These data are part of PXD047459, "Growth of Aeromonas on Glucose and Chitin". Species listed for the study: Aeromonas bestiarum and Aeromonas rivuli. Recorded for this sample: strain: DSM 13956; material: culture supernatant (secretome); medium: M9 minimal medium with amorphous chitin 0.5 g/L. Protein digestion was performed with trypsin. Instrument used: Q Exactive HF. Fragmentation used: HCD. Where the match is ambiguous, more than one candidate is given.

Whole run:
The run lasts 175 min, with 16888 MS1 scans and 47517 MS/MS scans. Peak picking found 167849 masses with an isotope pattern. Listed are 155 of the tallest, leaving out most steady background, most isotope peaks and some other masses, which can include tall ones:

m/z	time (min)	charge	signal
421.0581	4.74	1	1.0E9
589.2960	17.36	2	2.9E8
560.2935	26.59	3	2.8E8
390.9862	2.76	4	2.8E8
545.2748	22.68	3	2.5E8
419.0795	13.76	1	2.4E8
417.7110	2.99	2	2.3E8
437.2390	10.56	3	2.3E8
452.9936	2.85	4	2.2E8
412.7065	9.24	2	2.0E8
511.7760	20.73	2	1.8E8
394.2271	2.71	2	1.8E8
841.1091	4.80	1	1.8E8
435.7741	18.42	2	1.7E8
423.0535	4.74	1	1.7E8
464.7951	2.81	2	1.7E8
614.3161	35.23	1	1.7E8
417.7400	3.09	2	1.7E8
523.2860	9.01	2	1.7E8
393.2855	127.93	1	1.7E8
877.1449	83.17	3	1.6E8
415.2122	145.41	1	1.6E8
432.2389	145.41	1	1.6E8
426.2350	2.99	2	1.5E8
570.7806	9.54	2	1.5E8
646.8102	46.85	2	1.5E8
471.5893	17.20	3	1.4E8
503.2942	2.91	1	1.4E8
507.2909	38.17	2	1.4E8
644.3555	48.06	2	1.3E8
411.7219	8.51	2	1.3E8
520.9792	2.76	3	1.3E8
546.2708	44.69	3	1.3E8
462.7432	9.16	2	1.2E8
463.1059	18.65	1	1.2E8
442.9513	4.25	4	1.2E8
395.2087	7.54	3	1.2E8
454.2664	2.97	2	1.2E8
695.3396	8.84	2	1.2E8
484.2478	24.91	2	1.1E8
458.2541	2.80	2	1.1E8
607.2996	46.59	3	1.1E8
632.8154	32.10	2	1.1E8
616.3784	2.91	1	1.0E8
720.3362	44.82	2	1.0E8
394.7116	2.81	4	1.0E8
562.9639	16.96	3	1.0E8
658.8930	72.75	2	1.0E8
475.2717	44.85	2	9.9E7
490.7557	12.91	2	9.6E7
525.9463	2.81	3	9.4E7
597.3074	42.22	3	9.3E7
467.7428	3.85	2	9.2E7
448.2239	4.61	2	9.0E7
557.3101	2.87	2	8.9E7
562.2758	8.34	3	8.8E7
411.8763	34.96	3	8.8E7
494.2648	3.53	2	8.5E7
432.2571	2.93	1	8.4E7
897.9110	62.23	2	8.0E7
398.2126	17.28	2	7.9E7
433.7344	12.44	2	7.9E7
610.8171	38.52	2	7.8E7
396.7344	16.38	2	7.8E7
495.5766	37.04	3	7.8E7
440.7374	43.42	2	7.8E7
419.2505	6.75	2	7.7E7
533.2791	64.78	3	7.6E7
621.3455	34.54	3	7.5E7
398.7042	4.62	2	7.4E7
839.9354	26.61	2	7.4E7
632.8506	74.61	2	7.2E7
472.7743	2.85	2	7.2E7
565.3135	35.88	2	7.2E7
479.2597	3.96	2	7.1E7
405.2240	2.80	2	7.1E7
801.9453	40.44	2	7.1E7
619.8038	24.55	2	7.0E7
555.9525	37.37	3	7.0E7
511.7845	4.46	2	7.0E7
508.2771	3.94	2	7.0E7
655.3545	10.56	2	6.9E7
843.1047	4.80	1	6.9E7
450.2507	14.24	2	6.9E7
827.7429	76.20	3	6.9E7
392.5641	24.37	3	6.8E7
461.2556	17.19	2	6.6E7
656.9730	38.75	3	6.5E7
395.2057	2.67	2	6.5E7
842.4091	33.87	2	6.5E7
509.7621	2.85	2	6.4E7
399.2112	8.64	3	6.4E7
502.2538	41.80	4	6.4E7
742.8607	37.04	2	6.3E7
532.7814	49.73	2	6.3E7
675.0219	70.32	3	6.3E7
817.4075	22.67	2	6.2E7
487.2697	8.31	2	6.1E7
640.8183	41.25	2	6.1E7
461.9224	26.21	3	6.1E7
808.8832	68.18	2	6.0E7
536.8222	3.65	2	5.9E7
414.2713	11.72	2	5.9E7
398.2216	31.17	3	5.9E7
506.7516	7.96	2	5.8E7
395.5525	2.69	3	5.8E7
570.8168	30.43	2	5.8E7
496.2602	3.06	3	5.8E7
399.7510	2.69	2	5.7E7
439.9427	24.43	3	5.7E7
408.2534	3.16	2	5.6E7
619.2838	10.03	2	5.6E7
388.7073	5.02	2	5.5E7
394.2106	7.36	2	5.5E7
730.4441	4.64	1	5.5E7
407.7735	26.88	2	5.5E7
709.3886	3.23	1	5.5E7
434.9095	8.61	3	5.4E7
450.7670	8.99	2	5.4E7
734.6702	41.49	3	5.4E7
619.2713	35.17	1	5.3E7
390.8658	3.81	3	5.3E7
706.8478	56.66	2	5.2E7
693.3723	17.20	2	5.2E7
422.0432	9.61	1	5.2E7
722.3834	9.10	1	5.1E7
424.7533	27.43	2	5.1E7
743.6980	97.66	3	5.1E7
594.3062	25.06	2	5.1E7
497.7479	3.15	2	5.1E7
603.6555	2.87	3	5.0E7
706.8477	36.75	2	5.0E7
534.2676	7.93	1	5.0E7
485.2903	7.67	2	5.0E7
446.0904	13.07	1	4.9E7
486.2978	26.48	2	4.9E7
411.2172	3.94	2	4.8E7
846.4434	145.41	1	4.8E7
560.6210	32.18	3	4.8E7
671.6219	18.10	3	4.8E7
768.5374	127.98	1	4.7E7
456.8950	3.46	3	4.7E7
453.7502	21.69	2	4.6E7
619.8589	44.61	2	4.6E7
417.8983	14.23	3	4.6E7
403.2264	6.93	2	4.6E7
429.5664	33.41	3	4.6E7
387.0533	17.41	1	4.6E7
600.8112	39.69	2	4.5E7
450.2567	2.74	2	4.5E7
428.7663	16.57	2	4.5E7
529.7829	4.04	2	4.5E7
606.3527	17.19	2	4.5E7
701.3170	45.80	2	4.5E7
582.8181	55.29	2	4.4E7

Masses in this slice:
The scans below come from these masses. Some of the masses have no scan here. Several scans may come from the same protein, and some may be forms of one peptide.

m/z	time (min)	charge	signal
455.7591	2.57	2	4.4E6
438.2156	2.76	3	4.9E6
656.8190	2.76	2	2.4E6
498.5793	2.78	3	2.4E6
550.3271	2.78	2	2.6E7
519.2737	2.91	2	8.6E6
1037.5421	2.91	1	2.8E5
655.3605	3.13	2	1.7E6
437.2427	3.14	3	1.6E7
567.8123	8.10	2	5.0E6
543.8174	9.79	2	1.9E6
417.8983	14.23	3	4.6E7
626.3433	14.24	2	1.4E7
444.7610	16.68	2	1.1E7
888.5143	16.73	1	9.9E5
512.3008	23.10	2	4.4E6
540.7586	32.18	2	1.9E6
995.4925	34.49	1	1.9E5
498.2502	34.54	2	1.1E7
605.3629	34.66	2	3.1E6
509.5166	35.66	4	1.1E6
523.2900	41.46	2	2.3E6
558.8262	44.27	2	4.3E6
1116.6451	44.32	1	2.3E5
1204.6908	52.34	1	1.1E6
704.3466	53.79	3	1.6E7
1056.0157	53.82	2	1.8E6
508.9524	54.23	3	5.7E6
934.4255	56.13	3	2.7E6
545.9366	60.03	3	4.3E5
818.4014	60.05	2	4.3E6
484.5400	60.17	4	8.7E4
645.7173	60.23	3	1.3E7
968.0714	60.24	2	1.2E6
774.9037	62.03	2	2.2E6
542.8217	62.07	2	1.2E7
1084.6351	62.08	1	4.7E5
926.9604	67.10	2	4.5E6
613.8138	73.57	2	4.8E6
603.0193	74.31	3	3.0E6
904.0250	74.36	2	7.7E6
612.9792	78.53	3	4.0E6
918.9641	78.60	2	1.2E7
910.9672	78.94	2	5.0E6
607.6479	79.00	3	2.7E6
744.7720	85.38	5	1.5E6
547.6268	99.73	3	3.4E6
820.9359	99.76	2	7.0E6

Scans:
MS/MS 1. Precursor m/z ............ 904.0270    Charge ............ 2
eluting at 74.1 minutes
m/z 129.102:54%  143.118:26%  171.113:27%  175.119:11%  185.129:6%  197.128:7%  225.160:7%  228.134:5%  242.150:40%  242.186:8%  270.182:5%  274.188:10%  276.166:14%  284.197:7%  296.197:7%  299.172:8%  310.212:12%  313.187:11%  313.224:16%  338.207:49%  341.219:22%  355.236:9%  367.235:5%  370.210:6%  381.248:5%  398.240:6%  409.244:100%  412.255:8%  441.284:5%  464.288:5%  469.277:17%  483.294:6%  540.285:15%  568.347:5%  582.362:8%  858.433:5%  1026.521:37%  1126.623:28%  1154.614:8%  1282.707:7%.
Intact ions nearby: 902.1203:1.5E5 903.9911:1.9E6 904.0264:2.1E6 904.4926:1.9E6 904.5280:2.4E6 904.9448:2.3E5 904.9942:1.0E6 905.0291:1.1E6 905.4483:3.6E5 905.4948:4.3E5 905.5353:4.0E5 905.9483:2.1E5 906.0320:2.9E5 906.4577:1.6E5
Ions assigned: 175.12 [y1] | 274.19 [y2] | 1126.62 [y10] | 1282.71 [y12] | 171.11 [b2] | 242.15 [b3] | 341.22 [b4] | 582.36 [b7] | 143.12 [a2] | 313.22 [a4] | 228.13 [internal-AGV] | 270.18 [internal-VAV] | 284.20 [internal-AVI] | 313.19 [internal-AQI] | 355.24 [internal-AVIA] | 469.28 [internal-QINI]
Shortlist:
#1 AVAVIAGVPAQINISEVR (prob. 90%)
Source protein: Small ribosomal subunit protein uS3 (rpsC, A0AAP4N296, Aeromonas bestiarum)

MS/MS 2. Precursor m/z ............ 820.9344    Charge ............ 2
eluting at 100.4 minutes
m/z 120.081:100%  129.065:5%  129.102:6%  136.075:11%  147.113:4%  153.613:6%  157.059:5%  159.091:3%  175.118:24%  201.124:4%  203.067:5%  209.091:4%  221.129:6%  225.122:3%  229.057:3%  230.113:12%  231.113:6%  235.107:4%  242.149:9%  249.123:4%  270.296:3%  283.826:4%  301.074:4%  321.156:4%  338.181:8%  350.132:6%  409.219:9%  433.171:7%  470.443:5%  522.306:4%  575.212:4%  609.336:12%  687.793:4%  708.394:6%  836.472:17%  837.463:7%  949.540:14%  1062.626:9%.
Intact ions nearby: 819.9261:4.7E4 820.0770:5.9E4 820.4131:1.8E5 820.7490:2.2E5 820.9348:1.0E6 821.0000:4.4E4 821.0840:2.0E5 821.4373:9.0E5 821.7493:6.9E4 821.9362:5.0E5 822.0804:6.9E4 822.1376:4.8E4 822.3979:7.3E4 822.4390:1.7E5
Ions assigned: 175.12 [y1] | 338.18 [y2] | 409.22 [y3] | 522.31 [y4] | 609.34 [y5] | 708.39 [y6] | 836.47 [y7] | 949.54 [y8] | 1062.63 [y9] | 203.07 [b2] | 350.13 [b3] | 321.16 [y2-NH3] | 433.17 [b4-H2O] | 201.12 [internal-SL] | 221.13 [internal-FT-CO] | 230.11 [internal-TQ] | 231.11 [internal-FT-H2O] | 235.11 [internal-AY] | 242.15 [internal-QL] | 249.12 [internal-FT] | 120.08 [imm(F)] | 136.08 [imm(Y)]
Shortlist:
#1 SDFTQLIQVSLAYR (prob. 99%)
Source protein: Type VI secretion system effector Hcp1 (hcp1, A0AAW7HUT0, Aeromonas bestiarum)

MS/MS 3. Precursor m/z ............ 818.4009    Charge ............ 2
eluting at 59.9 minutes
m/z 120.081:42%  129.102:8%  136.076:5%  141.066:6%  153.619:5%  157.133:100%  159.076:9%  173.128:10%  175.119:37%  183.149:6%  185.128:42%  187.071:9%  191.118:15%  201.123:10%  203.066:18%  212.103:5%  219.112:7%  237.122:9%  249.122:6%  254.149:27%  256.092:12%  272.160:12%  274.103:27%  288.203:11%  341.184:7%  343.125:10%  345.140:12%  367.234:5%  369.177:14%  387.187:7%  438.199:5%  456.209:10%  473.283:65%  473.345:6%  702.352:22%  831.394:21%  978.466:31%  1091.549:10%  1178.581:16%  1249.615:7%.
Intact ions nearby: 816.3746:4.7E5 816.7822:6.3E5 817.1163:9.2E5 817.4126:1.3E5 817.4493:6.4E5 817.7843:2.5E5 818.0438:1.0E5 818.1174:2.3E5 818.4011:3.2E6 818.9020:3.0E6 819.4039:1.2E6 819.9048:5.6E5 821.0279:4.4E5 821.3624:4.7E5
Ions assigned: 175.12 [y1] | 288.20 [y2] | 473.28 [y4] | 702.35 [y6] | 831.39 [y7] | 978.47 [y8] | 1091.55 [y9] | 1178.58 [y10] | 1249.62 [y11] | 185.13 [b2] | 272.16 [b3] | 387.19 [b4] | 254.15 [b3-H2O] | 369.18 [b4-H2O] | 157.13 [a2] | 141.07 [internal-AS-H2O] | 159.08 [internal-AS] | 173.13 [internal-LS-CO] | 187.07 [internal-DA] | 201.12 [internal-LS] | 203.07 [internal-SD] | 256.09 [internal-SDA-H2O] | 274.10 [internal-SDA] | 120.08 [imm(F)]
Shortlist:
#1 ALSDASLFENDGQLR (prob. 99%)
Source protein: Chaperone protein HtpG (htpG, A0AAP4J9U1, Aeromonas bestiarum)

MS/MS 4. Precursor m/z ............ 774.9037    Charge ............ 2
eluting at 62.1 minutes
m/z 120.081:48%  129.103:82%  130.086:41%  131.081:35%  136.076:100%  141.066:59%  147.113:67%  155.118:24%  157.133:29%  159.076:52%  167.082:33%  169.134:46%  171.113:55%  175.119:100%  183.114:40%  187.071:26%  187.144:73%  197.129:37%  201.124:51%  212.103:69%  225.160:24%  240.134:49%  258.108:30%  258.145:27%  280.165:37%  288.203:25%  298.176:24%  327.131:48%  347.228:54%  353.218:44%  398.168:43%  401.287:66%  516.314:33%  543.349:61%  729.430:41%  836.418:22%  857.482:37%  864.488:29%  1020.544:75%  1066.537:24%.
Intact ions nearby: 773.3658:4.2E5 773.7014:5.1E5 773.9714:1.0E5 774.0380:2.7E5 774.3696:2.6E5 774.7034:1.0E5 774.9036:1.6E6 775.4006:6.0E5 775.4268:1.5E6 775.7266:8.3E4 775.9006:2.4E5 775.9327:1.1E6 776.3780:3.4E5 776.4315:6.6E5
Ions assigned: 175.12 [y1] | 288.20 [y2] | 401.29 [y3] | 516.31 [y4] | 729.43 [y6] | 857.48 [y7] | 1020.54 [y8] | 159.08 [b2] | 141.07 [b2-H2O] | 212.10 [b3-H2O] | 327.13 [b4-H2O] | 398.17 [b5-H2O] | 131.08 [a2] | 187.07 [internal-AD] | 258.11 [internal-ADA] | 136.08 [imm(Y)]
Shortlist:
#1 GTADAIYQNVDIIR (prob. 99%)
Source protein: Glucose-1-phosphate adenylyltransferase (glgC, A0AAW7HTA4, Aeromonas bestiarum)
Further peaks fit a co-eluting peptide: LGVTLSDTGYPVTVK/2 at m/z 775.43, with 147.11 [y1] | 171.11 [b2] | 347.23 [y3] | 543.35 [y5] | 864.49 [y8] | 1066.54 [y10]

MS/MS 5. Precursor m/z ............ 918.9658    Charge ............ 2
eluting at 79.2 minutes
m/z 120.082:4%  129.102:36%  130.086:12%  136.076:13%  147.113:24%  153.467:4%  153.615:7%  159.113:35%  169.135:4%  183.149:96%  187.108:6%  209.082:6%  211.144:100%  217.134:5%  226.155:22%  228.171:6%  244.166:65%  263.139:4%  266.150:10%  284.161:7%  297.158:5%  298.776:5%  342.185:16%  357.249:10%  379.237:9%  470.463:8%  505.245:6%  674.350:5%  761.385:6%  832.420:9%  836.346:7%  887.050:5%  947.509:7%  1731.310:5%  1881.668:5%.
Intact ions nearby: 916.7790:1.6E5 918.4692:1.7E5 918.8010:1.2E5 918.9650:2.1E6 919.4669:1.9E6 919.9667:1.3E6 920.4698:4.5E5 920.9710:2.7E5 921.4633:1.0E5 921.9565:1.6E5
Ions assigned: 147.11 [y1] | 244.17 [y2] | 357.25 [y3] | 674.35 [y6] | 761.39 [y7] | 832.42 [y8] | 187.11 [b2] | 284.16 [b3] | 129.10 [y1-H2O] | 130.09 [y1-NH3] | 226.16 [y2-H2O] | 266.15 [b3-H2O] | 379.24 [b4-H2O] | 159.11 [a2] | 342.19 [internal-PLM] | 505.25 [internal-PLMY] | 136.08 [imm(Y)]
Shortlist:
#1 SVPLMYNSLASGEMLPK (prob. 99%)
Source protein: a variant or close relative of Type VI secretion system effector Hcp1 (hcp1, A0AAW7HUT0, Aeromonas bestiarum)

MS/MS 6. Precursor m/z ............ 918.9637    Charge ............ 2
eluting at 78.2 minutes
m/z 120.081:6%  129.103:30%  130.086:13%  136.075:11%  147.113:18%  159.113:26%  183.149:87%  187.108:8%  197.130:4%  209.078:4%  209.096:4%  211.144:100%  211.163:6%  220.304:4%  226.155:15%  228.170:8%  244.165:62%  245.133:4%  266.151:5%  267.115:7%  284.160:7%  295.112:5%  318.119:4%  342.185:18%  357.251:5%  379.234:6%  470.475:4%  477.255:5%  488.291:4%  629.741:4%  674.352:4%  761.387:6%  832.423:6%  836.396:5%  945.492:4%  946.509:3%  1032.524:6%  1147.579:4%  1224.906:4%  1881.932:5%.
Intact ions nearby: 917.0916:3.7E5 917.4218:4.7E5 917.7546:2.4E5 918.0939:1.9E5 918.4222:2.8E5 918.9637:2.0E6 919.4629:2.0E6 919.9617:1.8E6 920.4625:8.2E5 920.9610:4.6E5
Same precursor as scan 5. Shared peaks include scan 5's b2, b3, y1, y2, y3, y6, y7 and y8.
Ions assigned: 147.11 [y1] | 244.17 [y2] | 357.25 [y3] | 488.29 [y4] | 674.35 [y6] | 761.39 [y7] | 832.42 [y8] | 945.49 [y9] | 1032.52 [y10] | 187.11 [b2] | 284.16 [b3] | 129.10 [y1-H2O] | 130.09 [y1-NH3] | 226.16 [y2-H2O] | 266.15 [b3-H2O] | 379.23 [b4-H2O] | 159.11 [a2] | 342.19 [internal-PLM] | 136.08 [imm(Y)]
Shortlist:
#1 SVPLMYNSLASGEMLPK (prob. 99%)
Source protein: a variant or close relative of Type VI secretion system effector Hcp1 (hcp1, A0AAW7HUT0, Aeromonas bestiarum)

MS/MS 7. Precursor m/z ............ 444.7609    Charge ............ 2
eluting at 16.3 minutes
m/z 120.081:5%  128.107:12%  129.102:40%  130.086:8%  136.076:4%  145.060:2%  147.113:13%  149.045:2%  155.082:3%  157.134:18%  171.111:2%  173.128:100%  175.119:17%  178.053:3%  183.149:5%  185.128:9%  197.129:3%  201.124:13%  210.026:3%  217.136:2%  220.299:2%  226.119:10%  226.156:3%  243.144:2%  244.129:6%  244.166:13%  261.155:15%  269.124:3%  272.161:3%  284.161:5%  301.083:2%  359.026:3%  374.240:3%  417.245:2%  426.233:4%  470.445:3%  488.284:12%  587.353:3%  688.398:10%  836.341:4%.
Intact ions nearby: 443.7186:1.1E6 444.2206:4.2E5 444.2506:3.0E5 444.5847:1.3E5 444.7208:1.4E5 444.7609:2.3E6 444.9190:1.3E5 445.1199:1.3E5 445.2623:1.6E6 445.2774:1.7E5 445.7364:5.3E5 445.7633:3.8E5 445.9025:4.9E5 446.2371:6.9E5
Ions assigned: 175.12 [y1] | 417.25 [y3] | 488.28 [y4] | 587.35 [y5] | 688.40 [y6] | 201.12 [b2] | 284.16 [b3-H2O] | 173.13 [a2] | 157.13 [internal-AI-CO] | 171.11 [internal-VA] | 185.13 [internal-AI] | 272.16 [internal-TVA]
Shortlist:
#1 SITVAIER (prob. 98%)
Source protein: Small ribosomal subunit protein uS17 (rpsQ, A0AAP4N293, Aeromonas bestiarum)

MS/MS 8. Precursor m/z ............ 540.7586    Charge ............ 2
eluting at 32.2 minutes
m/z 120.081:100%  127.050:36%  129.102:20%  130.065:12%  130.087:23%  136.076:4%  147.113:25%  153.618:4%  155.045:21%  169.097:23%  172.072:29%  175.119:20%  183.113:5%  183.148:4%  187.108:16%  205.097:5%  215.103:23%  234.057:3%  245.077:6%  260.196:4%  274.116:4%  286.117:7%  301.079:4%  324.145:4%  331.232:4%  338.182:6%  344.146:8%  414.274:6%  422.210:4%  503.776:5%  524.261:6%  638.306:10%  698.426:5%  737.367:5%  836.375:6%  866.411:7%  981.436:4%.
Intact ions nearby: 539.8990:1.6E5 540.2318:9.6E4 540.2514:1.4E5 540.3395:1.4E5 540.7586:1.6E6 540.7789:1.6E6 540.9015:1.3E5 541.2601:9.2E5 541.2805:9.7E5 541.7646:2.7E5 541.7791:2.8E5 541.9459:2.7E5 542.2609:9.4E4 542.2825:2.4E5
Ions assigned: 175.12 [y1] | 338.18 [y2] | 524.26 [y3] | 638.31 [y4] | 737.37 [y5] | 866.41 [y6] | 981.44 [y7] | 215.10 [b2] | 344.15 [b3] | 187.11 [a2] | 136.08 [imm(Y)]
Shortlist:
#1 VDEVNWYR (prob. 99%)
Source protein: a variant or close relative of Glucose-1-phosphate adenylyltransferase (glgC, A0AAW7HTA4, Aeromonas bestiarum)

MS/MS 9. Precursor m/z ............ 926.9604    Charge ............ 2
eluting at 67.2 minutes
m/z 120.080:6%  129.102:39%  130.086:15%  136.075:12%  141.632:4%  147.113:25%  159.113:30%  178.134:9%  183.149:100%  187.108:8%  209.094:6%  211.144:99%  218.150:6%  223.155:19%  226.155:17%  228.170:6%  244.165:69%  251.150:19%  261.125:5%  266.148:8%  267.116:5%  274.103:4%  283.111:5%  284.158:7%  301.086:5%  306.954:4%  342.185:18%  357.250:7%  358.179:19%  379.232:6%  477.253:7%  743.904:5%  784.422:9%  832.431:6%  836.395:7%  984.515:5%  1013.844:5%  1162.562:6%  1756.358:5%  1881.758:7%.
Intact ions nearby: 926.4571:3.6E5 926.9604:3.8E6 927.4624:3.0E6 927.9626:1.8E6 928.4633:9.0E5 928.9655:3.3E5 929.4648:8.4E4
Relative to scan 5, the neutral mass is about 15.99 Da heavier. Shared peaks include that scan's b2, b3, y1, y2, y3 and y8.
Ions assigned: 147.11 [y1] | 244.17 [y2] | 357.25 [y3] | 832.43 [y8] | 187.11 [b2] | 284.16 [b3] | 129.10 [y1-H2O] | 130.09 [y1-NH3] | 226.16 [y2-H2O] | 266.15 [b3-H2O] | 379.23 [b4-H2O] | 159.11 [a2] | 274.10 [internal-SGE] | 342.19 [internal-MLP] | 358.18 [internal-PLM(ox)] | 136.08 [imm(Y)]
Shortlist:
#1 SVPLM(ox)YNSLASGEMLPK (prob. 60%)
#2 SVPLMYNSLASGEM(ox)LPK (prob. 30%)
The peaks do not settle the modification site.
Source protein: a variant or close relative of Type VI secretion system effector Hcp1 (hcp1, A0AAW7HUT0, Aeromonas bestiarum)

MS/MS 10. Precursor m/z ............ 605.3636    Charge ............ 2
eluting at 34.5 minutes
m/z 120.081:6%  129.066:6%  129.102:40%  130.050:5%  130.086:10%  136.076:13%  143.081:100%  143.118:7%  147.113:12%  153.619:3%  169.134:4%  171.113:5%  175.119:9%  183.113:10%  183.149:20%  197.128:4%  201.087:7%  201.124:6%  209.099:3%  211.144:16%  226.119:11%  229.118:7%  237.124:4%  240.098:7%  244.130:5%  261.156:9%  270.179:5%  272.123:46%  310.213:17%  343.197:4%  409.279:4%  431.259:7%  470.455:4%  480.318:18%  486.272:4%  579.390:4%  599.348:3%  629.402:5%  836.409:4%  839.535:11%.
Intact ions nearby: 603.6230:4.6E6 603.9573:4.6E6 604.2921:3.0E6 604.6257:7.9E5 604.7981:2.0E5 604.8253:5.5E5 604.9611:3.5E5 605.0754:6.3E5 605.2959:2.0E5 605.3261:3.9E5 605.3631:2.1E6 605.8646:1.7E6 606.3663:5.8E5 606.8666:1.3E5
Ions assigned: 147.11 [y1] | 261.16 [y2] | 431.26 [y4] | 629.40 [y6] | 839.54 [y8] | 143.08 [b2] | 272.12 [b3] | 129.10 [y1-H2O] | 130.09 [y1-NH3] | 343.20 [y3-NH3] | 244.13 [a3] | 143.12 [internal-VA-CO] | 169.13 [internal-VP-CO] | 171.11 [internal-VA] | 183.15 [internal-PI-CO] | 197.13 [internal-VP] | 201.09 [internal-AE] | 201.12 [internal-EV-CO] | 211.14 [internal-PI] | 229.12 [internal-EV] | 270.18 [internal-VVA] | 310.21 [internal-VPI] | 409.28 [internal-VPIV] | 480.32 [internal-PIVVA] | 579.39 [internal-PIVVAV]
Shortlist:
#1 AAEVPIVVAVNK (prob. 99%)
Source protein: Translation initiation factor IF-2 (infB, A0AAW7HX35, Aeromonas bestiarum)

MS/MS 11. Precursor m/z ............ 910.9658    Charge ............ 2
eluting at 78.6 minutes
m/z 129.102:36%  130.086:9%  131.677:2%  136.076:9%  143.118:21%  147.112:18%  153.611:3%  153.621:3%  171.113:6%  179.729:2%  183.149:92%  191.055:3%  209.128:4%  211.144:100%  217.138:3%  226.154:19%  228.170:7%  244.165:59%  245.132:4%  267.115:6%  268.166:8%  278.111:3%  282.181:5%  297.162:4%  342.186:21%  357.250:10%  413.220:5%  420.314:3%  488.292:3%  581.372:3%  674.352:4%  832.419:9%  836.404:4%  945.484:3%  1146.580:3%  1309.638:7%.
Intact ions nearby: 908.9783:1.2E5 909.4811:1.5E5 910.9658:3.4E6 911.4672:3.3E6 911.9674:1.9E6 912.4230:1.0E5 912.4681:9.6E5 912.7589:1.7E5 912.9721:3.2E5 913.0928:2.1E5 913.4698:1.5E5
Ions assigned: 147.11 [y1] | 244.17 [y2] | 357.25 [y3] | 488.29 [y4] | 674.35 [y6] | 832.42 [y8] | 1146.58 [y11] | 1309.64 [y12] | 171.11 [b2] | 268.17 [b3] | 129.10 [y1-H2O] | 130.09 [y1-NH3] | 226.15 [y2-H2O] | 143.12 [a2] | 342.19 [internal-PLM] | 136.08 [imm(Y)]
Shortlist:
#1 AVPLMYNSLASGEMLPK (prob. 99%)
Source protein: Type VI secretion system effector Hcp1 (hcp1, A0AAW7HUT0, Aeromonas bestiarum)

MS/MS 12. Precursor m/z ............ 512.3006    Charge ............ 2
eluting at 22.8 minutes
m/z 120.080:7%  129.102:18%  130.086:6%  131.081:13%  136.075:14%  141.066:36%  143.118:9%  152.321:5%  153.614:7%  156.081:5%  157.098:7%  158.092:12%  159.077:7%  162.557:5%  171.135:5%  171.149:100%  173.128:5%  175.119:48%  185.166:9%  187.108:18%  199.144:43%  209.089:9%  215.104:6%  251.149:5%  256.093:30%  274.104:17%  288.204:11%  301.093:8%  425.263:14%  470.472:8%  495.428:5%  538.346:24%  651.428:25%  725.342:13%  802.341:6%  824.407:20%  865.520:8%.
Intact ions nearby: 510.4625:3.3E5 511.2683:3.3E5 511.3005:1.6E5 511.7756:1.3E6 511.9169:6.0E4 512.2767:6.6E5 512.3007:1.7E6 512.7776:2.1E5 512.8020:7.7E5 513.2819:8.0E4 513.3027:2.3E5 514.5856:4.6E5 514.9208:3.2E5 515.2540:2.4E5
Ions assigned: 175.12 [y1] | 288.20 [y2] | 425.26 [y3] | 538.35 [y4] | 651.43 [y5] | 865.52 [y7] | 159.08 [b2] | 274.10 [b3] | 158.09 [y1-NH3] | 141.07 [b2-H2O] | 256.09 [b3-H2O] | 131.08 [a2] | 187.11 [internal-DV-CO] | 215.10 [internal-DV] | 251.15 [internal-LH]
Shortlist:
#1 GTDVILHLR (prob. 99%)
Source protein: Chaperone protein HtpG (htpG, A0AAP4J9U1, Aeromonas bestiarum)

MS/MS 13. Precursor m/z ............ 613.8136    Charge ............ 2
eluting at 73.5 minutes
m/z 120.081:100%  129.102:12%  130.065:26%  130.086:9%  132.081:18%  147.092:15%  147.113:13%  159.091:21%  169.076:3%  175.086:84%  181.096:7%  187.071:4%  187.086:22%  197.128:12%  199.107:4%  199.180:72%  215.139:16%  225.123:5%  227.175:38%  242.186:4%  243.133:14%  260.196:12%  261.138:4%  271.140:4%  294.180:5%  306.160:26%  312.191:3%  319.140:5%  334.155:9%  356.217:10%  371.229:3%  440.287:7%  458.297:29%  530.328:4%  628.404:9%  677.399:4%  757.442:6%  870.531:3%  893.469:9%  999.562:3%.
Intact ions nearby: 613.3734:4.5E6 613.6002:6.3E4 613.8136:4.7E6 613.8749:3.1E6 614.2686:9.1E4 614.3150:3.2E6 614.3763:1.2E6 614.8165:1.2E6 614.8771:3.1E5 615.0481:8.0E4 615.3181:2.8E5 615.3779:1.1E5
Ions assigned: 147.11 [y1] | 260.20 [y2] | 530.33 [y5] | 677.40 [y6] | 893.47 [y8] | 334.16 [b2] | 129.10 [y1-H2O] | 130.09 [y1-NH3] | 242.19 [y2-H2O] | 306.16 [a2] | 271.14 [internal-GNV] | 319.14 [internal-FGN] | 120.08 [imm(F)] | 159.09 [imm(W)]
Shortlist:
#1 FWSEFGNVLK (prob. 99%)
Source protein: Chaperone protein HtpG (htpG, A0AAP4J9U1, Aeromonas bestiarum)

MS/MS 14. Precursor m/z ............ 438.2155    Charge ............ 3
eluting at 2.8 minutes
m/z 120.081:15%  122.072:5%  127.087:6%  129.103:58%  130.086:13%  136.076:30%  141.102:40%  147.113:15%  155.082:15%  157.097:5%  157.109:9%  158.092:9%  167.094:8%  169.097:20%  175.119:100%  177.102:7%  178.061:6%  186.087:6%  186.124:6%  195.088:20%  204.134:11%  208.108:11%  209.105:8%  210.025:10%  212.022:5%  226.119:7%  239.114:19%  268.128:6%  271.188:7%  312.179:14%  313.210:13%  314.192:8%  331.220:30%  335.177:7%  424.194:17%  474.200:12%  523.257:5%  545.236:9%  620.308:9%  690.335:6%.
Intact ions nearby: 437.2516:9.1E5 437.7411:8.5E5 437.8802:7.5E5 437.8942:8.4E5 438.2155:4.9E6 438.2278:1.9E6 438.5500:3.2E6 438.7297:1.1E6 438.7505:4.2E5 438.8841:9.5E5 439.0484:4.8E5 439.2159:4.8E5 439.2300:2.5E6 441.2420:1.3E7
Ions assigned: 147.11 [y1] | 204.13 [y2] | 335.18 [y3] | 523.26 [y5] | 620.31 [y6] | 239.11 [b2] | 424.19 [b4] | 129.10 [y1-H2O] | 130.09 [y1-NH3] | 186.12 [y2-H2O]
Shortlist:
#1 THGQPATPSTMGK (prob. 99%)
Source protein: Adenylosuccinate lyase (purB, A0ABT7PUW0, Aeromonas bestiarum)

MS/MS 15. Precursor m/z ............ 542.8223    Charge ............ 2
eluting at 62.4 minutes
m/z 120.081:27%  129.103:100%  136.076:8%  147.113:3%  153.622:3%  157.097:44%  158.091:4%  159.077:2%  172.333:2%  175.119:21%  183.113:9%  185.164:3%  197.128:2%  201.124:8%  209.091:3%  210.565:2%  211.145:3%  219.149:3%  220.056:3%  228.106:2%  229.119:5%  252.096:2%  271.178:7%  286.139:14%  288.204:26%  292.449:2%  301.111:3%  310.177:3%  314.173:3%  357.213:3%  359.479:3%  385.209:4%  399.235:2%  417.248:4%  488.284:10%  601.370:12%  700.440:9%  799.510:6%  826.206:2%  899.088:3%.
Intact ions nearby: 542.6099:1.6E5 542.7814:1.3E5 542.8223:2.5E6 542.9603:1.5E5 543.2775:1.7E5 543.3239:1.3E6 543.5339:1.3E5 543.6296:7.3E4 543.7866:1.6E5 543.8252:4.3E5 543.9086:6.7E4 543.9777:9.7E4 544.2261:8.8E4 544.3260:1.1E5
Ions assigned: 175.12 [y1] | 288.20 [y2] | 417.25 [y3] | 488.28 [y4] | 601.37 [y5] | 700.44 [y6] | 799.51 [y7] | 157.10 [b2] | 286.14 [b3] | 385.21 [b4] | 158.09 [y1-NH3] | 271.18 [y2-NH3] | 399.24 [y3-H2O] | 129.10 [a2] | 357.21 [a4] | 201.12 [internal-VE-CO] | 229.12 [internal-VE] | 314.17 [internal-LAE]
Shortlist:
#1 GVEVVLAELR (prob. 99%)
Source protein: Large ribosomal subunit protein bL28 (rpmB, A0AAP4JH53, Aeromonas bestiarum)

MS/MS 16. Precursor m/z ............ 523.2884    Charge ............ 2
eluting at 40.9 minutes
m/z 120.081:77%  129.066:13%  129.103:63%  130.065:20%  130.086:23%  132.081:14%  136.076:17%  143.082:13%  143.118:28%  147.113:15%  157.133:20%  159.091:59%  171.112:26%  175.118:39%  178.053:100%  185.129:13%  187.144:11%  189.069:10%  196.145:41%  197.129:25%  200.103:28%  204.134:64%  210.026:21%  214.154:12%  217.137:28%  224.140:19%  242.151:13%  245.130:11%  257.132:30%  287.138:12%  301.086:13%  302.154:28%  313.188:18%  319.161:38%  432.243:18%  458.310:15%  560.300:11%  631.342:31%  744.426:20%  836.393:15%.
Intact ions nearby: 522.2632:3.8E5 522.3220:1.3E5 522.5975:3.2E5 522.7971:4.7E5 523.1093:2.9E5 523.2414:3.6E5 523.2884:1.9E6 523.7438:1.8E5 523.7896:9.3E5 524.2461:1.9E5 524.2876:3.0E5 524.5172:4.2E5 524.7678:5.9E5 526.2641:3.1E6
Ions assigned: 147.11 [y1] | 204.13 [y2] | 319.16 [y3] | 432.24 [y4] | 560.30 [y5] | 631.34 [y6] | 744.43 [y7] | 171.11 [b2] | 302.15 [b3] | 129.10 [y1-H2O] | 130.09 [y1-NH3] | 143.12 [a2] | 313.19 [internal-LAQ]
Shortlist:
#1 LGMLAQLDGK (prob. 99%)
Source protein: Cell division coordinator CpoB (ybgF, A0AAP4JDH7, Aeromonas bestiarum)

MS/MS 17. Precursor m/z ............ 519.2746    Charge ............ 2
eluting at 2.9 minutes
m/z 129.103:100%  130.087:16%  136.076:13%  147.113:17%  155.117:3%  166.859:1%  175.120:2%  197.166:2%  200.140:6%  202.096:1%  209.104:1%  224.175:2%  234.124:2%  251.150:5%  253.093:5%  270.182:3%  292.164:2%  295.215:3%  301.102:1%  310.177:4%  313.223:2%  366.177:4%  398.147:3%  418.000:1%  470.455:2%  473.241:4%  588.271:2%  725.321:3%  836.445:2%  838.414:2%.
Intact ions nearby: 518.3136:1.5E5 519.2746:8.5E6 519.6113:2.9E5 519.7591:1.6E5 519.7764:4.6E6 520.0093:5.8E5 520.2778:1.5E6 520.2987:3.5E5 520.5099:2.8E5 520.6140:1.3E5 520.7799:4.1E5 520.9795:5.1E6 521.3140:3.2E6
Ions assigned: 147.11 [y1] | 310.18 [y2] | 473.24 [y3] | 588.27 [y4] | 725.32 [y5] | 838.41 [y6] | 200.14 [b2] | 313.22 [b3] | 129.10 [y1-H2O] | 130.09 [y1-NH3] | 292.16 [y2-H2O] | 295.22 [b3-H2O] | 366.18 [internal-LHD] | 136.08 [imm(Y)]
Shortlist:
#1 AKLHDYYK (prob. 99%)
Source protein: Large ribosomal subunit protein uL5 (rplE, A0AAP4JF56, Aeromonas bestiarum)

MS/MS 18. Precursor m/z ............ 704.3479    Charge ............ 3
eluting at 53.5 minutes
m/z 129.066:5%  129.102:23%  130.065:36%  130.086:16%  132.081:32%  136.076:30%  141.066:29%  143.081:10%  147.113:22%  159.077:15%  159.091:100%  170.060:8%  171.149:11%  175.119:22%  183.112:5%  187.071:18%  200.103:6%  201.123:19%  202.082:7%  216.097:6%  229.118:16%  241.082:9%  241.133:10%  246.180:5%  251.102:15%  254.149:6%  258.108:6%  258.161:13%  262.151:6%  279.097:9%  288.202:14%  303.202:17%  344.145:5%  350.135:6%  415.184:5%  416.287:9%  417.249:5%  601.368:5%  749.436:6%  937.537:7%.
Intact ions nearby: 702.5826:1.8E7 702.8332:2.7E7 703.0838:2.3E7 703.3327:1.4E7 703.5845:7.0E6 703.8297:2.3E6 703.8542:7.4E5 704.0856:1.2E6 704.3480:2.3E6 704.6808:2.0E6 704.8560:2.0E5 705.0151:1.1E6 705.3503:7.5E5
Ions assigned: 147.11 [y1] | 246.18 [y2] | 303.20 [y3] | 416.29 [y4] | 937.54 [y9] | 187.07 [b2] | 415.18 [b4] | 129.10 [y1-H2O] | 130.09 [y1-NH3] | 159.08 [a2] | 344.15 [internal-DID] | 350.14 [internal-DYA] | 136.08 [imm(Y)]
Shortlist:
#1 ADIDYATSEAHTTYGVIGVK (prob. 90%)
Source protein: Small ribosomal subunit protein uS3 (rpsC, A0AAP4N296, Aeromonas bestiarum)

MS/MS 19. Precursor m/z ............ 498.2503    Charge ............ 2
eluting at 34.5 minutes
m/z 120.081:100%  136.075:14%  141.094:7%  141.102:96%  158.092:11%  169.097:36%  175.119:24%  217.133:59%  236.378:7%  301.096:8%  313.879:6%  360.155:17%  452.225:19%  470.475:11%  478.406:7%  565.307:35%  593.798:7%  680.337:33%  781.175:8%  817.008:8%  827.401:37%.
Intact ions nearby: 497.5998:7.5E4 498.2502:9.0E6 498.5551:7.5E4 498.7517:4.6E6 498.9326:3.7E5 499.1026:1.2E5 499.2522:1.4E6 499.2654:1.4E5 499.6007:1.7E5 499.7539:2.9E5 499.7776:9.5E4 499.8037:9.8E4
Ions assigned: 175.12 [y1] | 452.23 [y3] | 565.31 [y4] | 680.34 [y5] | 827.40 [y6] | 169.10 [b2] | 158.09 [y1-NH3] | 141.10 [a2] | 360.16 [internal-PFD] | 120.08 [imm(F)] | 136.08 [imm(Y)]
Shortlist:
#1 APFDLYNR (prob. 99%)
Source protein: Chaperone protein HtpG (htpG, A0AAP4J9U1, Aeromonas bestiarum)

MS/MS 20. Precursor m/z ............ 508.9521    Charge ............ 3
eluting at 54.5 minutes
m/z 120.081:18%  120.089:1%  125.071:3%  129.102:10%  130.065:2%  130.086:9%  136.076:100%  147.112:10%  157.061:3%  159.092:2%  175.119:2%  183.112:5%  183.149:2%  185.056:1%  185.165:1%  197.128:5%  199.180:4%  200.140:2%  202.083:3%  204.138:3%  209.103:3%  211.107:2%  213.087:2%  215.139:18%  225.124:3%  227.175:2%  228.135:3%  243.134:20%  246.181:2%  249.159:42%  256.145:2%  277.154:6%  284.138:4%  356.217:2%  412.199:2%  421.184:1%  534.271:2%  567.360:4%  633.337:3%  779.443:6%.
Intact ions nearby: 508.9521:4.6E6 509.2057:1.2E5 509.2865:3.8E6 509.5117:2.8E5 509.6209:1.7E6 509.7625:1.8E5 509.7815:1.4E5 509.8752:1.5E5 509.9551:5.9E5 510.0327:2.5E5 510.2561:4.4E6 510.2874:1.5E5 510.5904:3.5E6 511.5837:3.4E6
Ions assigned: 147.11 [y1] | 246.18 [y2] | 567.36 [y5] | 779.44 [y7] | 277.15 [b2] | 129.10 [y1-H2O] | 130.09 [y1-NH3] | 249.16 [a2] | 199.18 [internal-IL-CO] | 200.14 [internal-LN-CO] | 209.10 [internal-HA] | 213.09 [internal-PD] | 215.14 [internal-LE-CO] | 225.12 [internal-LE-H2O] | 227.18 [internal-IL] | 228.14 [internal-LN] | 243.13 [internal-LE] | 356.22 [internal-ILE] | 421.18 [internal-PDHA] | 633.34 [internal-PDHALV] | 136.08 [imm(Y)]
Shortlist:
#1 YILELNPDHALVK (prob. 90%)
Source protein: Chaperone protein HtpG (htpG, A0AAP4J9U1, Aeromonas bestiarum)

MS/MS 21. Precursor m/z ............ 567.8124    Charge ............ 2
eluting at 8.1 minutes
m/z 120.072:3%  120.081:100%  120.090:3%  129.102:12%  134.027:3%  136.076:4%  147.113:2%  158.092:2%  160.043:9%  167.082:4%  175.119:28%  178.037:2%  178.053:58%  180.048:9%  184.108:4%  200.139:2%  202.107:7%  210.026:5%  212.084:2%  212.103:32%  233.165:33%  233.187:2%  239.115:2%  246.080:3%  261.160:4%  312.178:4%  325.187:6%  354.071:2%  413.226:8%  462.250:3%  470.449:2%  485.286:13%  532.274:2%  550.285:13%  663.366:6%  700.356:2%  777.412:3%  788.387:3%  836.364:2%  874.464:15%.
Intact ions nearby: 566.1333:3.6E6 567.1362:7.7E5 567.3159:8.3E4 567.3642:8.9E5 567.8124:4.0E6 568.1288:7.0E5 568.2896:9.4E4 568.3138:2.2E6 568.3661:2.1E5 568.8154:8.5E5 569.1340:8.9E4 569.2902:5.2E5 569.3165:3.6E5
Ions assigned: 175.12 [y1] | 312.18 [y2] | 413.23 [y3] | 550.29 [y4] | 663.37 [y5] | 777.41 [y6] | 874.46 [y7] | 261.16 [b2] | 158.09 [y1-NH3] | 532.27 [y4-H2O] | 233.17 [a2] | 184.11 [internal-PN-CO] | 212.10 [internal-PN] | 239.12 [internal-HT] | 325.19 [internal-LPN] | 462.25 [internal-PNLH] | 700.36 [internal-PNLHTH] | 120.08 [imm(F)]
Shortlist:
#1 FLPNLHTHR (prob. 99%)
Source protein: Large ribosomal subunit protein bL28 (rpmB, A0AAP4JH53, Aeromonas bestiarum)

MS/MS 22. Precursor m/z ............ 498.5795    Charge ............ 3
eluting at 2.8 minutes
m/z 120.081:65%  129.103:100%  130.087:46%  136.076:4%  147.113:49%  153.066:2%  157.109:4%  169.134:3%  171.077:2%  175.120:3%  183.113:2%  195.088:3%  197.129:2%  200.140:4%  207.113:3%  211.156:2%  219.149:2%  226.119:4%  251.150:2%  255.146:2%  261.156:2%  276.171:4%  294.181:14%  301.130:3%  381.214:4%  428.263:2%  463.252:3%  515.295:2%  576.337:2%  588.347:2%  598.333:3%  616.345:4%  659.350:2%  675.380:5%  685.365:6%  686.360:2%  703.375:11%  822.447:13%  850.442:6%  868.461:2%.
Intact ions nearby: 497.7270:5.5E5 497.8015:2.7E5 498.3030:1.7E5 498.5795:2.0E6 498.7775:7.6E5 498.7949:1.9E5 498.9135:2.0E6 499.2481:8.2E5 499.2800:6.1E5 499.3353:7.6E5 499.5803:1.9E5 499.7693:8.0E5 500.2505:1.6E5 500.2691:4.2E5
Ions assigned: 147.11 [y1] | 261.16 [y2] | 463.25 [y4] | 576.34 [y5] | 200.14 [b2] | 129.10 [y1-H2O] | 130.09 [y1-NH3] | 183.11 [b2-NH3] | 301.13 [b6-NH3++] | 136.08 [imm(Y)]
Shortlist:
#1 AKESSDYHLTTNK (prob. 90%)
Source protein: Translation initiation factor IF-2 (infB, A0AAW7HX35, Aeromonas bestiarum)
Further peaks fit a co-eluting peptide: RVTASTSFK/2 at m/z 498.78, with 294.18 [y2] | 381.21 [y3] | 428.26 [b4] | 515.30 [b5] | 616.35 [b6] | 703.38 [b7] | 850.44 [b8]

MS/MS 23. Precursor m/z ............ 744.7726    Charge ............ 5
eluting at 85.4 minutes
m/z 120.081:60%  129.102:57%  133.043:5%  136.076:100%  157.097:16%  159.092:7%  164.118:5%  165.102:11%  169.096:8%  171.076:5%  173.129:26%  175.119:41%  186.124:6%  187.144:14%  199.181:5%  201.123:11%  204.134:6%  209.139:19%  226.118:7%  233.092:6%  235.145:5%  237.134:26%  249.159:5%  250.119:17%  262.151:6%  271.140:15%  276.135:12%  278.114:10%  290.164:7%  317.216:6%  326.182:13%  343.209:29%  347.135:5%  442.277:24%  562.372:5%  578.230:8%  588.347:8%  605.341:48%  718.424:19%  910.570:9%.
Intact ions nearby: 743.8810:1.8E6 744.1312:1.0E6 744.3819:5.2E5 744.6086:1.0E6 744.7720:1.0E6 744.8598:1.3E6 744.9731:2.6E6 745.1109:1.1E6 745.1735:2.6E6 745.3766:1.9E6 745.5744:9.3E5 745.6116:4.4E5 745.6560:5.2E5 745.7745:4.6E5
Ions assigned: 175.12 [y1] | 343.21 [y3] | 442.28 [y4] | 605.34 [y5] | 718.42 [y6] | 237.13 [b2] | 326.18 [y3-NH3] | 290.16 [b3-H2O] | 209.14 [a2] | 169.10 [internal-PA] | 173.13 [internal-SL-CO] | 201.12 [internal-SL] | 120.08 [imm(F)] | 136.08 [imm(Y)] | 159.09 [imm(W)]
Shortlist:
#1 HVAHDFEDPLLWGHNRVEGAQEYTSLLYVPAR (prob. 60%)
#2 something else (prob. 40%)
Source protein: Chaperone protein HtpG (htpG, A0AAP4J9U1, Aeromonas bestiarum), if the peptide is right

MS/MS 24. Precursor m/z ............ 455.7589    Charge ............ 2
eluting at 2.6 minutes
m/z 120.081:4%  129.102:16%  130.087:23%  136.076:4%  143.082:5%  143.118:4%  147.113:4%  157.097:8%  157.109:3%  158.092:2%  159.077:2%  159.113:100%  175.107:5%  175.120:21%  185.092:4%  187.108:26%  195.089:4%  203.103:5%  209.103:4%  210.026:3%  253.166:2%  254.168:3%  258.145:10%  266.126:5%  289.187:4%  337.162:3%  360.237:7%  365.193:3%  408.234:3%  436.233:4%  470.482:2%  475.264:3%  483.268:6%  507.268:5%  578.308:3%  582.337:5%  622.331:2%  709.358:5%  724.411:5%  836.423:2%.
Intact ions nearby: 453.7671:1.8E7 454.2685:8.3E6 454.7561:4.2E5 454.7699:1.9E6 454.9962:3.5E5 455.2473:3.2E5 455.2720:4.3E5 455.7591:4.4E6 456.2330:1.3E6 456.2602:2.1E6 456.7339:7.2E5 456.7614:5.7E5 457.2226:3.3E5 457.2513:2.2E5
Ions assigned: 147.11 [y1] | 289.19 [y3] | 483.27 [y5] | 582.34 [y6] | 724.41 [y8] | 187.11 [b2] | 258.15 [b3] | 622.33 [b7] | 129.10 [y1-H2O] | 130.09 [y1-NH3] | 408.23 [y4-H2O] | 159.11 [a2] | 143.08 [internal-AA] | 157.10 [internal-VG] | 195.09 [internal-GH] | 209.10 [internal-HA] | 266.13 [internal-GHA] | 337.16 [internal-GHAA] | 365.19 [internal-AVGH]
Shortlist:
#1 SVAAVGHAAK (prob. 99%)
Source protein: Cell shape-determining protein MreB (mreB, A0AAP4N204, Aeromonas bestiarum)

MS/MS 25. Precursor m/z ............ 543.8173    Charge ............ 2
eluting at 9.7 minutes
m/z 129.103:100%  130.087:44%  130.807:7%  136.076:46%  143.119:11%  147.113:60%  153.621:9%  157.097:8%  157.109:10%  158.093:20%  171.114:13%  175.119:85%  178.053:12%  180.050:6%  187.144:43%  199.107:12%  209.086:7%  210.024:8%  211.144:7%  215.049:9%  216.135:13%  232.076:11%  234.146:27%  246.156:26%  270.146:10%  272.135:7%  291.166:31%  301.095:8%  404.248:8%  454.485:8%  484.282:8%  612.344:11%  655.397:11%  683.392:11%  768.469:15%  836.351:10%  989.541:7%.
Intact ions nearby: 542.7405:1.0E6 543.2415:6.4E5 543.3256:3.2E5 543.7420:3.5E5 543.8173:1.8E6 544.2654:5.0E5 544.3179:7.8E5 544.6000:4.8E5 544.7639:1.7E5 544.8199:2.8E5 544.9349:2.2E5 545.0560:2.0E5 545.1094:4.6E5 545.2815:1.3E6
Ions assigned: 147.11 [y1] | 234.15 [y2] | 291.17 [y3] | 404.25 [y4] | 272.14 [b2] | 484.28 [b4] | 612.34 [b5] | 683.39 [b6] | 129.10 [y1-H2O] | 130.09 [y1-NH3] | 216.14 [y2-H2O]
Shortlist:
#1 RDVIQALGSK (prob. 99%)
Source protein: Methyl-accepting chemotaxis protein (OB959_05445, A0AAW7IA05, Aeromonas bestiarum)

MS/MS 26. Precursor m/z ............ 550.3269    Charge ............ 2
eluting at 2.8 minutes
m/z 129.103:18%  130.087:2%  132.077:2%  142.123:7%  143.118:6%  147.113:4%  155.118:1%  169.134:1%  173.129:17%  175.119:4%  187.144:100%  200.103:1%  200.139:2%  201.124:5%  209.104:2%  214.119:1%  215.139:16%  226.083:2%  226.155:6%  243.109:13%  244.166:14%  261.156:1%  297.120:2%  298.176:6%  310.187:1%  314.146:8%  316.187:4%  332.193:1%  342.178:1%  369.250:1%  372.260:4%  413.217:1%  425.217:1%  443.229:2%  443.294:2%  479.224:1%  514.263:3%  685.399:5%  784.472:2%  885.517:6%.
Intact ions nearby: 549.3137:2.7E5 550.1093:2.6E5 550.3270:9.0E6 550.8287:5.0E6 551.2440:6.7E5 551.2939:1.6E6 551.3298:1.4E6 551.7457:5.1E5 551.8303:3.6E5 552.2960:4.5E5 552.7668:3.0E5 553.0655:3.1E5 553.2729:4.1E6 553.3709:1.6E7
Ions assigned: 147.11 [y1] | 244.17 [y2] | 372.26 [y3] | 443.29 [y4] | 685.40 [y6] | 784.47 [y7] | 885.52 [y8] | 215.14 [b2] | 316.19 [b3] | 129.10 [y1-H2O] | 130.09 [y1-NH3] | 226.16 [y2-H2O] | 298.18 [b3-H2O] | 187.14 [a2] | 173.13 [internal-TV-CO] | 200.10 [internal-QA] | 200.14 [internal-AK] | 201.12 [internal-TV] | 214.12 [internal-VN] | 243.11 [internal-NQ] | 314.15 [internal-NQA] | 342.18 [internal-VNQ] | 413.22 [internal-VNQA]
Shortlist:
#1 TITVNQAKPK (prob. 99%)
Source protein: RNA-binding protein (OB935_00955, A0AAP4JAB8, Aeromonas bestiarum)

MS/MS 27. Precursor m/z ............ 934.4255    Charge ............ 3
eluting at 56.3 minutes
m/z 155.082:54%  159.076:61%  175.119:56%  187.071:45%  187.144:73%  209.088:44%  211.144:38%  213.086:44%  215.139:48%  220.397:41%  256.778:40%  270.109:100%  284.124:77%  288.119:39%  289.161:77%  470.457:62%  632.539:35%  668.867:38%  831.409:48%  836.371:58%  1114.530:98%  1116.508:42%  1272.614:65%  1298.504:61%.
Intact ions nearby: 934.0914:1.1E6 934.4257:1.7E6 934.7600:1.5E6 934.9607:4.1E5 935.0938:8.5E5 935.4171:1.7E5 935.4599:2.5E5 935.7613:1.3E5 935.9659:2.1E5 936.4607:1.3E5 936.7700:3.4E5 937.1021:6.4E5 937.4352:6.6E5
Ions assigned: 175.12 [y1] | 289.16 [y2] | 831.41 [y6] | 1114.53 [y9] | 1272.61 [y11] | 187.07 [b2] | 288.12 [b3] | 270.11 [b3-H2O] | 1298.50 [b12-H2O] | 159.08 [a2] | 155.08 [internal-PG] | 187.14 [internal-TI-CO] | 213.09 [internal-PD] | 215.14 [internal-TI] | 284.12 [internal-PGE]
Shortlist:
#1 EGTPDREEDGETIVGTPGEWEQVNR isolated at M+1 (prob. 90%)
Source protein: a variant or close relative of Chaperone protein HtpG (htpG, A0AAP4J9U1, Aeromonas bestiarum)

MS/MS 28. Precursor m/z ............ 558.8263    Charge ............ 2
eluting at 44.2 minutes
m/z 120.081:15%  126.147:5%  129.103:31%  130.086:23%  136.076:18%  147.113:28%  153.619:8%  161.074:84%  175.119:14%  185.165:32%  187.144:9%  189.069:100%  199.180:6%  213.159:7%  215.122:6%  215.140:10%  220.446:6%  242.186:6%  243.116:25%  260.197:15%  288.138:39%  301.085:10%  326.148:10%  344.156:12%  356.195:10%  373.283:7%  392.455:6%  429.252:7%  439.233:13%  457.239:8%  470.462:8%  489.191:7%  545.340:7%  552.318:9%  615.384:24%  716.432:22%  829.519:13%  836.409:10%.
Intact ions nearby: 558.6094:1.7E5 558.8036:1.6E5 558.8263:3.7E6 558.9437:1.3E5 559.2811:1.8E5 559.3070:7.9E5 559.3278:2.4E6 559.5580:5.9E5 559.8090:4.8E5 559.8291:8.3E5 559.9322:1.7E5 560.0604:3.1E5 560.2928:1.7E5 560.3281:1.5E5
Ions assigned: 147.11 [y1] | 260.20 [y2] | 373.28 [y3] | 615.38 [y7] | 716.43 [y8] | 829.52 [y9] | 189.07 [b2] | 288.14 [b3] | 129.10 [y1-H2O] | 130.09 [y1-NH3] | 242.19 [y2-H2O] | 161.07 [a2] | 185.17 [internal-VL-CO] | 187.14 [internal-LT-CO] | 213.16 [internal-VL] | 215.14 [internal-LT]
Shortlist:
#1 GMVLTGGGALLK (prob. 99%)
Source protein: Cell shape-determining protein MreB (mreB, A0AAP4N204, Aeromonas bestiarum)

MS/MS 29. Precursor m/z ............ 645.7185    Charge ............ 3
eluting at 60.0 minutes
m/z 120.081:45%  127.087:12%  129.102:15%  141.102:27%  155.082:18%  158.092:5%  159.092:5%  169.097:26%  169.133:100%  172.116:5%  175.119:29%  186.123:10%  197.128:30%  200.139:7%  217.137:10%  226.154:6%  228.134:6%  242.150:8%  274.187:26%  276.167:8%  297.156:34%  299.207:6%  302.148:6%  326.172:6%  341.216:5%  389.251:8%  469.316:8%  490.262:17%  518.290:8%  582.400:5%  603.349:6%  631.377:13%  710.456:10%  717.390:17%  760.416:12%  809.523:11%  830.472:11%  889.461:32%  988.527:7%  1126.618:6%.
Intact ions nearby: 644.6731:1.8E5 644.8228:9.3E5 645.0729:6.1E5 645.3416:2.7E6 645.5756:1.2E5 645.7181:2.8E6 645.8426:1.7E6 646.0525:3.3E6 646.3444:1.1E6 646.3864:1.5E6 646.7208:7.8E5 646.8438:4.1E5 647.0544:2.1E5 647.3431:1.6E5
Relative to scan 1, this peptide measures about 128.09 Da heavier. Recurring here: that scan's y1, y2 and y10. Moved by the same mass: that scan's b2 to 299.21 (b3 here), b4 to 469.32 (b5 here), b7 to 710.46 (b8 here).
Ions assigned: 175.12 [y1] | 274.19 [y2] | 490.26 [y4] | 603.35 [y5] | 717.39 [y6] | 830.47 [y7] | 1126.62 [y10] | 200.14 [b2] | 299.21 [b3] | 469.32 [b5] | 582.40 [b6] | 710.46 [b8] | 809.52 [b9] | 158.09 [y1-NH3] | 141.10 [b3-H2O++] | 226.15 [b5-H2O++] | 228.13 [internal-AGV] | 242.15 [internal-AVA] | 297.16 [internal-PAQ] | 341.22 [internal-INI]
Shortlist:
#1 KAVAVIAGVPAQINISEVR (prob. 99%)
Source protein: Small ribosomal subunit protein uS3 (rpsC, A0AAP4N296, Aeromonas bestiarum)

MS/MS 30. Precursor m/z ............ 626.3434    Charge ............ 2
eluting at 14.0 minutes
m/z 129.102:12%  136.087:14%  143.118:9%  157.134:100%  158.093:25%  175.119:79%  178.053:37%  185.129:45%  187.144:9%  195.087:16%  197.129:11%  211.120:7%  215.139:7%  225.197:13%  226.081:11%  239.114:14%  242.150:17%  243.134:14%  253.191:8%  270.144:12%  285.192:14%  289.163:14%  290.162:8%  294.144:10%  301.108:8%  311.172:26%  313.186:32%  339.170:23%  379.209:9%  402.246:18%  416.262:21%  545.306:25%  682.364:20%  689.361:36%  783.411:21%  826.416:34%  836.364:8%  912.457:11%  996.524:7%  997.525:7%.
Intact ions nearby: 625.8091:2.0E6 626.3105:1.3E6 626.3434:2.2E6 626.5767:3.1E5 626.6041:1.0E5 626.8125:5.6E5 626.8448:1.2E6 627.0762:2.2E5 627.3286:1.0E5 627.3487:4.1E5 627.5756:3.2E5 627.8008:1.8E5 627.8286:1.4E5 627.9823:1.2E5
Ions assigned: 175.12 [y1] | 289.16 [y3] | 402.25 [y4] | 689.36 [y7] | 826.42 [y8] | 996.52 [y10] | 185.13 [b2] | 313.19 [b4] | 158.09 [y1-NH3] | 157.13 [a2] | 285.19 [a4] | 195.09 [internal-HG] | 215.14 [internal-EI-CO] | 242.15 [internal-IAG] | 243.13 [internal-EI] | 379.21 [internal-AGLH] | 997.53 [y10 isotope]
Shortlist:
#1 AIAGLHGTEIGGR (prob. 99%)
Source protein: RNA-binding protein (OB935_00955, A0AAP4JAB8, Aeromonas bestiarum)

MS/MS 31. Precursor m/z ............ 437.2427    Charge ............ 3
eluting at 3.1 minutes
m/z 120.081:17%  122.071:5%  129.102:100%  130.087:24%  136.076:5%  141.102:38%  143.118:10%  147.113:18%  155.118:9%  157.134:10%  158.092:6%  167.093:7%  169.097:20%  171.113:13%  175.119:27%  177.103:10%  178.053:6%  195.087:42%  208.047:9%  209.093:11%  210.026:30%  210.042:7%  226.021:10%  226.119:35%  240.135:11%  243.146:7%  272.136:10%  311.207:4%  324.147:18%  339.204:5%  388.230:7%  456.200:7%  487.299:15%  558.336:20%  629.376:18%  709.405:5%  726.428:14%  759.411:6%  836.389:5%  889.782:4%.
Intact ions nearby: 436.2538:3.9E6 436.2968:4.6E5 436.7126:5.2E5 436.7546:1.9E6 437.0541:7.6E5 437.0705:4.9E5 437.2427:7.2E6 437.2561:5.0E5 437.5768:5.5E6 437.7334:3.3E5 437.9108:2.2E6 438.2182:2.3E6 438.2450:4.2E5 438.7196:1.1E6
Ions assigned: 175.12 [y1] | 388.23 [y3] | 487.30 [y4] | 558.34 [y5] | 629.38 [y6] | 726.43 [y7] | 195.09 [b2] | 456.20 [b4] | 158.09 [y1-NH3] | 272.14 [y2-NH3] | 709.41 [y7-NH3] | 324.15 [b3-H2O] | 167.09 [a2] | 240.14 [internal-PAA] | 339.20 [internal-PAAV] | 120.08 [imm(F)]
Shortlist:
#1 HGFNKPAAVVNR (prob. 99%)
Source protein: Translation initiation factor IF-2 (infB, A0AAW7HX35, Aeromonas bestiarum)

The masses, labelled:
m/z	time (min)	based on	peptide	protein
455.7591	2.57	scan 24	SVAAVGHAAK	mreB
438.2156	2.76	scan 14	THGQPATPSTMGK	purB
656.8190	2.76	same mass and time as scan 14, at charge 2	THGQPATPSTMGK	purB
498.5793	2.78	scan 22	AKESSDYHLTTNK	infB
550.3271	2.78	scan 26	TITVNQAKPK	RNA-binding protein (A0AAP4JAB8)
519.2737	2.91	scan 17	AKLHDYYK	rplE
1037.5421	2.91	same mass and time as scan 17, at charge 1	AKLHDYYK	rplE
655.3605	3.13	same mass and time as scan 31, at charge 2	HGFNKPAAVVNR	infB
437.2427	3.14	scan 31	HGFNKPAAVVNR	infB
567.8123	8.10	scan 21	FLPNLHTHR	rpmB
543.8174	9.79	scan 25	RDVIQALGSK	Methyl-accepting chemotaxis protein (A0AAW7IA05)
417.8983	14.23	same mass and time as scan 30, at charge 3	AIAGLHGTEIGGR	RNA-binding protein (A0AAP4JAB8)
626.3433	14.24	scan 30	AIAGLHGTEIGGR	RNA-binding protein (A0AAP4JAB8)
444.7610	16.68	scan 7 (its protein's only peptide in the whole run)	SITVAIER	rpsQ (rests on one peptide)
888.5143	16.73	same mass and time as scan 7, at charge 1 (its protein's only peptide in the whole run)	SITVAIER	rpsQ (rests on one peptide)
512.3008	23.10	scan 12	GTDVILHLR	htpG
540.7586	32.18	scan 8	VDEVNWYR	a variant or close relative of glgC
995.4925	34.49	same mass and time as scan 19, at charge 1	APFDLYNR	htpG
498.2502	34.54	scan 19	APFDLYNR	htpG
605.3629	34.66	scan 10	AAEVPIVVAVNK	infB
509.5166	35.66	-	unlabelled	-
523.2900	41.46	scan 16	LGMLAQLDGK	ybgF
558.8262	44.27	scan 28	GMVLTGGGALLK	mreB
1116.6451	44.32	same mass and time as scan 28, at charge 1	GMVLTGGGALLK	mreB
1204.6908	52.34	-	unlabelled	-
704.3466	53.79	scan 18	ADIDYATSEAHTTYGVIGVK	rpsC
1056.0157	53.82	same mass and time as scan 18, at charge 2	ADIDYATSEAHTTYGVIGVK	rpsC
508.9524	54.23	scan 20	YILELNPDHALVK	htpG
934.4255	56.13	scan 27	EGTPDREEDGETIVGTPGEWEQVNR isolated at M+1	a variant or close relative of htpG
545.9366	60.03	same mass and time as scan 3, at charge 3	ALSDASLFENDGQLR	htpG
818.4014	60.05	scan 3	ALSDASLFENDGQLR	htpG
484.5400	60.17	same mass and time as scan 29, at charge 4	KAVAVIAGVPAQINISEVR	rpsC
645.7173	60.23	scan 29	KAVAVIAGVPAQINISEVR	rpsC
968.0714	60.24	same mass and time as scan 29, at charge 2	KAVAVIAGVPAQINISEVR	rpsC
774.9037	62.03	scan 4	GTADAIYQNVDIIR	glgC
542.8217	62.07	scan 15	GVEVVLAELR	rpmB
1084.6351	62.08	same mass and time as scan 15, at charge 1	GVEVVLAELR	rpmB
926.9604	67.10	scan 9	SVPLM(ox)YNSLASGEMLPK (site uncertain)	a variant or close relative of hcp1
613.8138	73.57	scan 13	FWSEFGNVLK	htpG
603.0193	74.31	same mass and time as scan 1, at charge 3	AVAVIAGVPAQINISEVR	rpsC
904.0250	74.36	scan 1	AVAVIAGVPAQINISEVR	rpsC
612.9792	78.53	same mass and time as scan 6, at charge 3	SVPLMYNSLASGEMLPK	a variant or close relative of hcp1
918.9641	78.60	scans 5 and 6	SVPLMYNSLASGEMLPK	a variant or close relative of hcp1
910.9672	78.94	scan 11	AVPLMYNSLASGEMLPK	hcp1
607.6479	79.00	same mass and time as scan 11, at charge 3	AVPLMYNSLASGEMLPK	hcp1
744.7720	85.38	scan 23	HVAHDFEDPLLWGHNRVEGAQEYTSLLYVPAR (uncertain)	htpG, if the peptide is right
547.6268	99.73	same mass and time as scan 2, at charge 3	SDFTQLIQVSLAYR	hcp1
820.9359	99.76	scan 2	SDFTQLIQVSLAYR	hcp1

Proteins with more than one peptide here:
- Scans 1, 18 and 29: 3 peptides of Small ribosomal subunit protein uS3 (rpsC, A0AAP4N296, Aeromonas bestiarum). These scans cover residues 89-107 and 180-199 of its 237 residues.
- Scans 2, 5, 6, 9 and 11: 3 peptides of Type VI secretion system effector Hcp1 (hcp1, A0AAW7HUT0, Aeromonas bestiarum) or of its close relatives.
- Scans 3, 12, 13, 19, 20 and 27: 6 peptides of Chaperone protein HtpG (htpG, A0AAP4J9U1, Aeromonas bestiarum) or of its close relatives. Scan 23 may belong here too.
- Scans 4 and 8: 2 peptides of Glucose-1-phosphate adenylyltransferase (glgC, A0AAW7HTA4, Aeromonas bestiarum) or of its close relatives.
- Scans 10, 22 and 31: 3 peptides of Translation initiation factor IF-2 (infB, A0AAW7HX35, Aeromonas bestiarum). These scans cover residues 234-246, 306-317 and 497-508 of its 898 residues.
- Scans 15 and 21: 2 peptides of Large ribosomal subunit protein bL28 (rpmB, A0AAP4JH53, Aeromonas bestiarum). These scans cover residues 29-37 and 63-72 of its 78 residues.
- Scans 24 and 28: 2 peptides of Cell shape-determining protein MreB (mreB, A0AAP4N204, Aeromonas bestiarum). These scans cover residues 50-59 and 289-300 of its 346 residues.
- Scans 26 and 30: 2 peptides of RNA-binding protein (OB935_00955, A0AAP4JAB8, Aeromonas bestiarum). These scans cover residues 58-80 of its 92 residues.